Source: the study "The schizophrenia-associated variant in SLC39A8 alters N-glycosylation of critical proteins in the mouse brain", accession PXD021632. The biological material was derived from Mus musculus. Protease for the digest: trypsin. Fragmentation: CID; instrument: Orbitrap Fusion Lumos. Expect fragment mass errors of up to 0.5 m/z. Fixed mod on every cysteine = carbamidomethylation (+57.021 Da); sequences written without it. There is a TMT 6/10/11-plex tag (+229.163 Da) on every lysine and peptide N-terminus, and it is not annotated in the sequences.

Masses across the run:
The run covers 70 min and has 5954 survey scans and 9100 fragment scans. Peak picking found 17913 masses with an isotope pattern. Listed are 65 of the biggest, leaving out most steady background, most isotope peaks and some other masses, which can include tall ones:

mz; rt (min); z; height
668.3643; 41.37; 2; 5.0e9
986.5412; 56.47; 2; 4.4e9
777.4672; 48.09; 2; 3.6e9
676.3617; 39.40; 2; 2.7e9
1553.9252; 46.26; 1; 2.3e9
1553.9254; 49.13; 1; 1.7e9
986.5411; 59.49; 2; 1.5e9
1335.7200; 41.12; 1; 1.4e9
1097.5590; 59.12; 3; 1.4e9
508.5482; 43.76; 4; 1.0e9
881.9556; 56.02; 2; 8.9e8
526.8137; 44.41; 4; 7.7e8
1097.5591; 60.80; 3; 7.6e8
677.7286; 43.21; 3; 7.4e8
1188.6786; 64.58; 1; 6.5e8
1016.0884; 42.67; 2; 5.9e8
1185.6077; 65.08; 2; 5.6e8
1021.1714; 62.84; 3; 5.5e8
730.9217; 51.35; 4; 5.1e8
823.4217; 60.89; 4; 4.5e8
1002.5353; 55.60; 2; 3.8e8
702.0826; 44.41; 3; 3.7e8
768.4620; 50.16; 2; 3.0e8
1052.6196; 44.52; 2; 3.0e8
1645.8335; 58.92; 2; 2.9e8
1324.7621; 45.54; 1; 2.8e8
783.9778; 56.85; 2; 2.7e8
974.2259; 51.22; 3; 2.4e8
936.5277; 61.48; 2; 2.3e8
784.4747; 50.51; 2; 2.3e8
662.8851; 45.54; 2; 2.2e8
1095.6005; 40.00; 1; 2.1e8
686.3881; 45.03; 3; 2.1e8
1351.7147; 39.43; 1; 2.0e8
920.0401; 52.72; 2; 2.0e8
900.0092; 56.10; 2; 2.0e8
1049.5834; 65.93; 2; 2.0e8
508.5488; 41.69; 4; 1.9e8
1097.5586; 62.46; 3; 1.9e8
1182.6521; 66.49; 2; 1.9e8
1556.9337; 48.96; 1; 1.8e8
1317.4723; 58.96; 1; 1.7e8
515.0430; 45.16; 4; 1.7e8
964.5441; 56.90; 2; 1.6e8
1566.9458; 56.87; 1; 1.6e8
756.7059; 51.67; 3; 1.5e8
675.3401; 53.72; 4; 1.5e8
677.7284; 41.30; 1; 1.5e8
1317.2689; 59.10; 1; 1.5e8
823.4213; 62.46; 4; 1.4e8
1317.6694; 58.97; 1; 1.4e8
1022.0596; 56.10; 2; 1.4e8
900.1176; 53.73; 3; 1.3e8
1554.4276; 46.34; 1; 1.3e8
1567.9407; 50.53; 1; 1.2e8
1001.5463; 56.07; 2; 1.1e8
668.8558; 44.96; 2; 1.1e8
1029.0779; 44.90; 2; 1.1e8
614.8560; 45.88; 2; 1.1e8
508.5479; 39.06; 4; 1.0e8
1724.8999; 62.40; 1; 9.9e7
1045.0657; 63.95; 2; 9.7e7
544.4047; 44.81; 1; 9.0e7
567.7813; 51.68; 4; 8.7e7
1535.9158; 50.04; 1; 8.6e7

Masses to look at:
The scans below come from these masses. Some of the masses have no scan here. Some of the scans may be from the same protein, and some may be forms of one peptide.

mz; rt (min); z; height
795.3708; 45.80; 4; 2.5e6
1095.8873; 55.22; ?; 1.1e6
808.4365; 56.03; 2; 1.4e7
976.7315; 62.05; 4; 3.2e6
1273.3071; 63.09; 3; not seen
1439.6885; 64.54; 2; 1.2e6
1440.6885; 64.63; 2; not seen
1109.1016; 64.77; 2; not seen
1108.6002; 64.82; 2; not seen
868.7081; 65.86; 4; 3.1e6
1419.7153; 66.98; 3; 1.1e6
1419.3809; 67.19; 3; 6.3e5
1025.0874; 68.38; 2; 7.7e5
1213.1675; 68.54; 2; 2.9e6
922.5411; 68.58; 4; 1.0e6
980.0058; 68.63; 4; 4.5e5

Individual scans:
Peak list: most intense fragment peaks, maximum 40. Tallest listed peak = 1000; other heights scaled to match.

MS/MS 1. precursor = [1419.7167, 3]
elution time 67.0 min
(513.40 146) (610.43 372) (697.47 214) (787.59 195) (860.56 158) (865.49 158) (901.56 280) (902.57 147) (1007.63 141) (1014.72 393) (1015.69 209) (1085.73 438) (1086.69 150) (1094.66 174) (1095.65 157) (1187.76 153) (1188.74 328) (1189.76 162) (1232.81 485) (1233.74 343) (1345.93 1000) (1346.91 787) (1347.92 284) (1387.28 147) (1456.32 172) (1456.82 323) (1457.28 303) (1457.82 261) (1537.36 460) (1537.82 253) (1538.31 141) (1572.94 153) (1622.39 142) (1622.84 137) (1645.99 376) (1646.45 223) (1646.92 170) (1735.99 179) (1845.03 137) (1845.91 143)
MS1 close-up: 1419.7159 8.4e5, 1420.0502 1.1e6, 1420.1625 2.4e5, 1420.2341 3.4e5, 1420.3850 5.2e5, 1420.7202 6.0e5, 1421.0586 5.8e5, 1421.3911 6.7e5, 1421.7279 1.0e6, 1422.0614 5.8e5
Match: TLTEINIAFLPYESQVYSLDSADSFQSFYSPHK isolated at M+1 - 0.75; alternatively TLTEIN[+0.9840]IAFLPYESQVYSLDSADSFQSFYSPHK - 0.05; alternatively TLTEINIAFLPYESQVYSLDSADSFQ[+0.9840]SFYSPHK - 0.05
Peaks accounted for under the best match: 1345.93 (b10), 1346.91 (b10 13C), 1232.81 (b9), 1085.73 (b8), 1014.72 (b7), 610.43 (y3), 1233.74 (b9 13C), 1456.82 (y10), 901.56 (b6), 697.47 (y4), 1015.69 (b7 13C), 787.59 (b5), 1094.66 (y7), 1456.32 (y23++), 860.56 (y5), 865.49 (y13++), 1572.94 (b26-H2O++), 1086.69 (b8 13C), 902.57 (b6 13C), 513.40 (y2), 1845.91 (y14 13C), 1007.63 (y6), 1845.03 (y14)

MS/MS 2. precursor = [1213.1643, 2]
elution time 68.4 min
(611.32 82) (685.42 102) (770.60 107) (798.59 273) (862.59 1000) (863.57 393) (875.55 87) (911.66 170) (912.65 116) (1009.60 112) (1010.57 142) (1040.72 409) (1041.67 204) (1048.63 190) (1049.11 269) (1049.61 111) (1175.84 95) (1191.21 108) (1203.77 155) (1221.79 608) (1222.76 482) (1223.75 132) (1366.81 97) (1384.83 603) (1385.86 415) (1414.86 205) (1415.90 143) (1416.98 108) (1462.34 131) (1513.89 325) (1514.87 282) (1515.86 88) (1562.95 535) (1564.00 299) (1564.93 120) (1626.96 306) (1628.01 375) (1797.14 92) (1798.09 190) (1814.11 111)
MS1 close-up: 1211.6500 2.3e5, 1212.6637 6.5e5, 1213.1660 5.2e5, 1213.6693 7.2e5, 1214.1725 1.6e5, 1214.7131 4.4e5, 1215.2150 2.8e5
Match: VPTTGIIEYPFDLQSVIFR isolated at M+1 - 0.80; alternatively VPTTGIIEYPFDLQ[+0.9840]SVIFR - 0.10
Peaks accounted for under the best match: 862.59 (y7), 1221.79 (y10), 1384.83 (y11), 1562.95 (b12), 1222.76 (y10 13C), 1385.86 (y11 13C), 1040.72 (b8), 863.57 (y7 13C), 1628.01 (y13 13C), 1513.89 (y12), 1626.96 (y13), 1564.00 (b12 13C), 1514.87 (y12 13C), 798.59 (b6), 1041.67 (b8 13C), 1048.63 (y18++), 911.66 (b7), 912.65 (b7 13C), 770.60 (a6), 685.42 (b5), 1366.81 (y11-H2O), 1797.14 (y15)

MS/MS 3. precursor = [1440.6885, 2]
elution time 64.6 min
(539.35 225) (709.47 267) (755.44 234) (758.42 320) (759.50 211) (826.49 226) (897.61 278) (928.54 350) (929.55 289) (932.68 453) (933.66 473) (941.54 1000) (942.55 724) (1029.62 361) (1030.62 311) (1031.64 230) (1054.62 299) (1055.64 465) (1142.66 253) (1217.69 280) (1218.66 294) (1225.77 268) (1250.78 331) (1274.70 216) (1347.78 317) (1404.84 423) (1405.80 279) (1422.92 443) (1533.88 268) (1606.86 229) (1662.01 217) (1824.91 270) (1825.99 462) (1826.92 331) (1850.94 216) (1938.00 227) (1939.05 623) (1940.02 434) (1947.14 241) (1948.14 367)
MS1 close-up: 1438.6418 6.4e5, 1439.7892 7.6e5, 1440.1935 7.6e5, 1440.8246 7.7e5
Match: SFQYADIYEQ[+0.9840]MMLTGLGPACPTR isolated at M+1 - 0.60; alternatively SFQYADIYEQMMLTGLGPACPTR isolated at M+2 - 0.20; alternatively SFQ[+0.9840]YADIYEQMMLTGLGPACPTR isolated at M+1 - 0.10
Peaks accounted for under the best match: 941.54 (b6), 942.55 (b6 13C), 1939.05 (y17), 1825.99 (y16), 1940.02 (y17 13C), 1404.84 (y13), 1029.62 (y10), 928.54 (y9), 1826.92 (y16 13C), 758.42 (y7), 1054.62 (b7), 1217.69 (b8), 1405.80 (y13 13C), 1533.88 (y14), 1142.66 (y11), 755.44 (b4), 1606.86 (b11), 826.49 (b5), 1850.94 (b13)

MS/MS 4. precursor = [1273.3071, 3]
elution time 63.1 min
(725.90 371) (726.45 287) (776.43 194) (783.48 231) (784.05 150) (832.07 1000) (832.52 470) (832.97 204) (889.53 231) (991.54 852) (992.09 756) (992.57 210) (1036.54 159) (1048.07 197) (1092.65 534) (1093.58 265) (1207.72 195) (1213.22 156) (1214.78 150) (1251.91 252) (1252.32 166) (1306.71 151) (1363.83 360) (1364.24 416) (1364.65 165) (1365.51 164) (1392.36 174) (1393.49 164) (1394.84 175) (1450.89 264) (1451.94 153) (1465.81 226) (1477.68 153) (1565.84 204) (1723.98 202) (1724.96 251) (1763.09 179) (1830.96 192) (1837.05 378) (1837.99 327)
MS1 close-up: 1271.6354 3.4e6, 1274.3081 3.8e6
Match: EGGTMALFGKPDFGN[+0.9840]ISATAGEN[+0.9840]YSVVSWVPR - 0.85
Peaks accounted for: 832.07 (b12++), 991.54 (b15++), 1092.65 (y9), 1837.05 (y17), 725.90 (b10++), 1837.99 (y17 13C), 1450.89 (b10), 889.53 (b7), 783.48 (y14++), 1565.84 (y14), 1723.98 (y16), 1048.07 (b16++), 1207.72 (y10), 776.43 (b6), 1036.54 (b8), 1213.22 (b20++), 1451.94 (b10 13C)

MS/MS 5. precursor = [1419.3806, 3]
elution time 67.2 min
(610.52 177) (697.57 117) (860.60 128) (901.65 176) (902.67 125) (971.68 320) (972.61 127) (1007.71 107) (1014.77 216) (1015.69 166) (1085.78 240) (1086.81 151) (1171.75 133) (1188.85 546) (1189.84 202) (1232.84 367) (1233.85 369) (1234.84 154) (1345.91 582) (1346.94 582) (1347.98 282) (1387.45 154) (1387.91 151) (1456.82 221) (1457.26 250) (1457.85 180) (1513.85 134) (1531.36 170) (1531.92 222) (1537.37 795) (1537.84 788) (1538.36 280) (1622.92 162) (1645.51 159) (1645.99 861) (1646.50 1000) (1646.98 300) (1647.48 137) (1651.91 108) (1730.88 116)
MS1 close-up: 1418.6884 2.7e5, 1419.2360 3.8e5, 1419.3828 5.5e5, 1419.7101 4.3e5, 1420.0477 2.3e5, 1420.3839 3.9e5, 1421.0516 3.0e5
Match: TLTEINIAFLPYESQVYSLDSADSFQSFYSPHK - 0.90
Peaks accounted for: 1345.91 (b10), 1346.94 (b10 13C), 1232.84 (b9), 1085.78 (b8), 1456.82 (y10), 1014.77 (b7), 610.52 (y3), 901.65 (b6), 1015.69 (b7 13C), 1086.81 (b8 13C), 860.60 (y5), 902.67 (b6 13C), 697.57 (y4), 1007.71 (y6)

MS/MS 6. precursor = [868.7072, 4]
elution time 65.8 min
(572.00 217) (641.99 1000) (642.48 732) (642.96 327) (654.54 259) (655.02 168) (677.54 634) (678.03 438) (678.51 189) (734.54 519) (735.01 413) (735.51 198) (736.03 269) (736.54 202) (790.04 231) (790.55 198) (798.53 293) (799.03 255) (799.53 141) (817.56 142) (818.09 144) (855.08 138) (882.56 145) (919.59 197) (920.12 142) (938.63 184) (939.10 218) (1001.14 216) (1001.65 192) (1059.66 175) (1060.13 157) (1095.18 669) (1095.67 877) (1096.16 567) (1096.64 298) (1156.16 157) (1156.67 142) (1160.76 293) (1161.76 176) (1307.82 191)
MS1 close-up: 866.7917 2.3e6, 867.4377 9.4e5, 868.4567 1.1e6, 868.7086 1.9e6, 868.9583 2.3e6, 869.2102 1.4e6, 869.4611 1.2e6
Match: LGLALNYSVFYYEIQNAPEQACHLAK isolated at M+1 - 0.70; alternatively LGLALN[+0.9840]YSVFYYEIQNAPEQACHLAK - 0.05
Peaks accounted for under the best match: 641.99 (y9++), 1095.18 (b17++), 677.54 (y10++), 734.54 (y11++), 1160.76 (b9), 1001.14 (y15++), 919.59 (y14++), 1307.82 (b10 or b21++), 938.63 (b14++), 1161.76 (b9 13C), 1059.66 (b16++), 1156.16 (y17++), 855.08 (y13++)

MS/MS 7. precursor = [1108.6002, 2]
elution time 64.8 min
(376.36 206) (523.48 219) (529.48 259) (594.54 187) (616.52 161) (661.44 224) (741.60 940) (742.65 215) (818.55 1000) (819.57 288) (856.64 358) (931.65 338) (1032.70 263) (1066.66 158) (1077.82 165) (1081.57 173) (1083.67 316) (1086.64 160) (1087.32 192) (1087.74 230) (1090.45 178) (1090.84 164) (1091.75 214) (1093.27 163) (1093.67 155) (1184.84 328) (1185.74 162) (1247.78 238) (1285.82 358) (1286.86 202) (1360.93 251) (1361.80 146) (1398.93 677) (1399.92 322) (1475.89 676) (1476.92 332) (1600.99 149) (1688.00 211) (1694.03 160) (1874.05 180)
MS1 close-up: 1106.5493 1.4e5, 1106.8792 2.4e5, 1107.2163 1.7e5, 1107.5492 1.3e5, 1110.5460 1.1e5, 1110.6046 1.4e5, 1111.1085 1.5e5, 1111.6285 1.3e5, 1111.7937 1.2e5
Match: LWSSN[+0.9840]LTTNIDFAFK - 0.98
Peaks accounted for: 818.55 (b5), 741.60 (y4), 1398.93 (y10), 1475.89 (b11), 1285.82 (y9), 856.64 (y5), 931.65 (b6), 1476.92 (b11 13C), 1184.84 (y8), 1399.92 (y10 13C), 1083.67 (y7), 819.57 (b5 13C), 1032.70 (b7), 529.48 (b2), 1360.93 (b10), 1247.78 (b9), 523.48 (y2), 742.65 (y4 13C), 1688.00 (y13), 376.36 (y1), 1286.86 (y9 13C), 594.54 (y3), 1874.05 (y14), 1185.74 (y8 13C), 616.52 (b3), 1694.03 (b13), 1066.66 (y7-NH3), 1600.99 (y12), 1361.80 (b10 13C)

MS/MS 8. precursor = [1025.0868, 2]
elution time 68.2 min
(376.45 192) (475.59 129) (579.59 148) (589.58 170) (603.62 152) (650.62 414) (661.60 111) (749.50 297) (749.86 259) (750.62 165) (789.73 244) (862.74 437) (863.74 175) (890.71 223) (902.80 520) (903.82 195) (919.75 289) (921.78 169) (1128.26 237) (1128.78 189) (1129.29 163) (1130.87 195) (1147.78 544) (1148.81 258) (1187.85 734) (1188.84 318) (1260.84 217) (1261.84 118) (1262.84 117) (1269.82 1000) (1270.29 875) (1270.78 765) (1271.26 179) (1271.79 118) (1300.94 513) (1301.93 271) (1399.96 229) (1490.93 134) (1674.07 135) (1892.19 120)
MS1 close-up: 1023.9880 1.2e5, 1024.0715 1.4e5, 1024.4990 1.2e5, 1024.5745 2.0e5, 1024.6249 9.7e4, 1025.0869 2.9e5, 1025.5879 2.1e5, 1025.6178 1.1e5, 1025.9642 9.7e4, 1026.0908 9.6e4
Match: DSFAVLGLDLWQVK - 0.99
Peaks accounted for: 1187.85 (y8), 1147.78 (b9), 902.80 (y5), 1300.94 (y9), 862.74 (b6), 650.62 (b4), 1188.84 (y8 13C), 749.50 (b5), 919.75 (b7), 1301.93 (y9 13C), 1148.81 (b9 13C), 789.73 (y4), 1399.96 (y10), 1260.84 (b10), 1130.87 (y7), 903.82 (y5 13C), 376.45 (y1), 863.74 (b6 13C), 603.62 (y3), 579.59 (b3), 1674.07 (b13), 475.59 (y2), 1261.84 (b10 13C)

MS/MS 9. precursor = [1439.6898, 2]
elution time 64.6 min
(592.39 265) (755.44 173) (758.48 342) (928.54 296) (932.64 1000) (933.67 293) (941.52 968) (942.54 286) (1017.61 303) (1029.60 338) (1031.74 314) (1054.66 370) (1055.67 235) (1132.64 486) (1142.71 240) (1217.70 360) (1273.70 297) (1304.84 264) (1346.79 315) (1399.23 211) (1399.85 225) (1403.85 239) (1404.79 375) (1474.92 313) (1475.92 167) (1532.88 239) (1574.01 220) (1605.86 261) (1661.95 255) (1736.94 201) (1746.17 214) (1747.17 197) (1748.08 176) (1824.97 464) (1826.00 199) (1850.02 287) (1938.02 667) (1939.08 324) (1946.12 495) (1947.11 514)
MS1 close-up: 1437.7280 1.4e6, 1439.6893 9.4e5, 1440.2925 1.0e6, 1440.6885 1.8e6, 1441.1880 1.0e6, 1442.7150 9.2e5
Match: SFQYADIYEQMMLTGLGPACPTR - 0.99
Peaks accounted for: 941.52 (b6), 1938.02 (y17), 1824.97 (y16), 1404.79 (y13), 1054.66 (b7), 1217.70 (b8), 758.48 (y7), 1029.60 (y10), 1939.08 (y17 13C), 1346.79 (b9), 1474.92 (b10), 1273.70 (y12), 928.54 (y9), 1850.02 (b13), 942.54 (b6 13C), 592.39 (b3), 1605.86 (b11), 1661.95 (y15), 1142.71 (y11), 1532.88 (y14), 1055.67 (b7 13C), 1736.94 (b12), 1826.00 (y16 13C), 755.44 (b4), 1475.92 (b10 13C)

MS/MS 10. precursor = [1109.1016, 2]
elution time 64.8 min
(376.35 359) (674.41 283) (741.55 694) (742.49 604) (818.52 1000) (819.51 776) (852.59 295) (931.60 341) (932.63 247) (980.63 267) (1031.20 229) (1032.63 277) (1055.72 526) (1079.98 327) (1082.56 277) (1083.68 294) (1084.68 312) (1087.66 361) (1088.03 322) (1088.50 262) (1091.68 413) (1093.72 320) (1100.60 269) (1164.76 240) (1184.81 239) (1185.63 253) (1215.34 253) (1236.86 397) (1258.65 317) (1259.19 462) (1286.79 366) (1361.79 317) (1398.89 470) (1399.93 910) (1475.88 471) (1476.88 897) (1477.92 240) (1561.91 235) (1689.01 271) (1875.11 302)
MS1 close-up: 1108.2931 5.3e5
Against scan 7, this peptide measures about 1.00 Da heavier. The peaks in common include scan 7's b5, b6, b7, y1 and y4.
Match: LWSSN[+0.9840]LTTN[+0.9840]IDFAFK - 0.75; alternatively LWSSN[+0.9840]LTTNIDFAFK isolated at M+1 - 0.15
Peaks accounted for under the best match: 818.52 (b5), 1399.93 (y10), 1476.88 (b11), 741.55 (y4), 1286.79 (y9), 376.35 (y1), 931.60 (b6), 1361.79 (b10), 1084.68 (y7), 1875.11 (y14), 1032.63 (b7), 1689.01 (y13), 1185.63 (y8), 932.63 (b6 13C), 1477.92 (b11 13C)

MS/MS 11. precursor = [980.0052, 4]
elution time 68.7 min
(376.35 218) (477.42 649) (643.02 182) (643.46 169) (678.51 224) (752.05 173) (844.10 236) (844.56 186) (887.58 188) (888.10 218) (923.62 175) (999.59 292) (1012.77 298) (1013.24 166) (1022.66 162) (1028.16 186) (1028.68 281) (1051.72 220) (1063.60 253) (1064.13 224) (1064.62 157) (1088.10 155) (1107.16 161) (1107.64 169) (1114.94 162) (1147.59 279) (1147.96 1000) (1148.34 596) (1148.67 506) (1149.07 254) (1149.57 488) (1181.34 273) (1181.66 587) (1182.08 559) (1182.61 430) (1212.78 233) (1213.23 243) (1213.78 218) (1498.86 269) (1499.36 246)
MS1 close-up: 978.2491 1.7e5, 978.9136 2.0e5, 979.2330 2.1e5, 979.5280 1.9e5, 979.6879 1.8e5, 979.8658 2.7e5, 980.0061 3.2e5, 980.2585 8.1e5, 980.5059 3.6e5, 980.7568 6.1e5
Match: NLFPSNLVVAAFTTSATDYTVVTHN[+0.9840]TSSGN[+0.9840]VTK - 0.25; alternatively NLFPSNLVVAAFTTSATDYTVVTHN[+0.9840]TSSGNVTK isolated at M+1 - 0.05
Peaks accounted for under the best match: 477.42 (y2), 1063.60 (y18++), 1499.36 (y27-H2O++), 1212.78 (b21-H2O++), 678.51 (b11++), 376.35 (y1), 1028.16 (y17++), 643.02 (b10++), 752.05 (b12++), 1107.16 (y19++)

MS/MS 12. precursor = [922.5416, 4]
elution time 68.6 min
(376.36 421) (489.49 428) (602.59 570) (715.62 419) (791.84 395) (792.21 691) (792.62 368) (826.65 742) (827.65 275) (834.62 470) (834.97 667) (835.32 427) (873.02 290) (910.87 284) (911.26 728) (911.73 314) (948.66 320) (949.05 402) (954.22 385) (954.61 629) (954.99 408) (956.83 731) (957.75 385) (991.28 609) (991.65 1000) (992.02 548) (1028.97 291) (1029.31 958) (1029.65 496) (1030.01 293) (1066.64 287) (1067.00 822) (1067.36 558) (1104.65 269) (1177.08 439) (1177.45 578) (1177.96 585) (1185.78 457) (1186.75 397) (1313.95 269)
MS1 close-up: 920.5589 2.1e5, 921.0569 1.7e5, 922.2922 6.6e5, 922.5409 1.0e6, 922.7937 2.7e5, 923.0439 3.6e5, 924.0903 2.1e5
Match: LQLLEPFDKWDGKDLEDLQILIK isolated at M+1 - 0.85
Peaks accounted for: 826.65 (b5), 956.83 (y6), 911.26 (b17+++), 792.21 (b14+++), 834.97 (y15+++), 954.61 (y18+++), 602.59 (y3), 1185.78 (b8), 489.49 (y2), 376.36 (y1), 715.62 (y4), 1186.75 (b8 13C), 957.75 (y6 13C), 1028.97 (b20+++ or y20-H2O+++), 1066.64 (b21+++ or y21-H2O+++), 827.65 (b5 13C), 1104.65 (b22+++), 1313.95 (y9)

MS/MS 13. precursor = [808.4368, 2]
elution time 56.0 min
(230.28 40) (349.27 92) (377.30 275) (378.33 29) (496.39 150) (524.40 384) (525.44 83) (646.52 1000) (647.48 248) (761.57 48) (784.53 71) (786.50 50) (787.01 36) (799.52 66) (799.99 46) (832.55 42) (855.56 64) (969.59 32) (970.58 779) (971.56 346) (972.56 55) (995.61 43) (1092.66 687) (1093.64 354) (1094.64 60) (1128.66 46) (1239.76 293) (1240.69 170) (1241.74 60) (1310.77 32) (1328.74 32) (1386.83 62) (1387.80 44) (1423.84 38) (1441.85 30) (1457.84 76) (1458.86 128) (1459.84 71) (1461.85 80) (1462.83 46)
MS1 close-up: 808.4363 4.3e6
Match: FFPYAN[+0.9840]GTLSIR - 0.98
Peaks accounted for: 646.52 (y6), 970.58 (b6), 1092.66 (y10), 524.40 (b2), 1093.64 (y10 13C), 971.56 (b6 13C), 1239.76 (y11), 377.30 (b1), 647.48 (y6 13C), 1240.69 (y11 13C), 496.39 (a2), 349.27 (a1), 525.44 (b2 13C), 784.53 (b4), 799.52 (prec-H2O++), 855.56 (b5), 1241.74 (b9), 761.57 (y7), 1128.66 (b8), 995.61 (y9), 832.55 (y8), 1423.84 (b11-H2O), 1328.74 (b10), 1310.77 (b10-H2O), 1441.85 (b11), 378.33 (b1 13C)

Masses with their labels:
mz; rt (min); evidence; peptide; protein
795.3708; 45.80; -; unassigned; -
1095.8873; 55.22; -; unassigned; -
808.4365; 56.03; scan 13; FFPYAN[+0.9840]GTLSIR; L1cam
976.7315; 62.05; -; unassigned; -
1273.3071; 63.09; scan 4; EGGTMALFGKPDFGN[+0.9840]ISATAGEN[+0.9840]YSVVSWVPR; L1cam
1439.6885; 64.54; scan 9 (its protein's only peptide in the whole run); SFQYADIYEQMMLTGLGPACPTR; Map1a (rests on one peptide)
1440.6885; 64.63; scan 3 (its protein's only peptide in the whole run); SFQYADIYEQ[+0.9840]MMLTGLGPACPTR isolated at M+1 (uncertain); Map1a (rests on one peptide)
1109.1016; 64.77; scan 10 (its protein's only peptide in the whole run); LWSSN[+0.9840]LTTN[+0.9840]IDFAFK (uncertain); Hexa (rests on one peptide)
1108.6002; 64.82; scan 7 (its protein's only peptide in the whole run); LWSSN[+0.9840]LTTNIDFAFK; Hexa (rests on one peptide)
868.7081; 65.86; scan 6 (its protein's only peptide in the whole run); LGLALNYSVFYYEIQNAPEQACHLAK isolated at M+1 (uncertain); Ywhag, if the peptide is right (rests on one peptide)
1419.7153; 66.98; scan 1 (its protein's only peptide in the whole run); TLTEINIAFLPYESQVYSLDSADSFQSFYSPHK isolated at M+1 (modification uncertain); Stxbp1 (rests on one peptide)
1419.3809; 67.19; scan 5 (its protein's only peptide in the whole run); TLTEINIAFLPYESQVYSLDSADSFQSFYSPHK; Stxbp1 (rests on one peptide)
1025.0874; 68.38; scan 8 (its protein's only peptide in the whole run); DSFAVLGLDLWQVK; Calr (rests on one peptide)
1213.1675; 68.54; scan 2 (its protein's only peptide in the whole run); VPTTGIIEYPFDLQSVIFR isolated at M+1 (uncertain); Gnaq (rests on one peptide)
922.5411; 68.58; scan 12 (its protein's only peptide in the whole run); LQLLEPFDKWDGKDLEDLQILIK isolated at M+1; Aco2 (rests on one peptide)
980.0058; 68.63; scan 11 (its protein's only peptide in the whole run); NLFPSNLVVAAFTTSATDYTVVTHN[+0.9840]TSSGN[+0.9840]VTK (only a guess); Slc1a4, if the peptide is right (rests on one peptide)

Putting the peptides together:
- Scans 4 and 13: 2 peptides of Neural cell adhesion molecule L1 (L1cam, P11627). These scans cover residues 473-484 and 1008-1039 of its 1260 residues.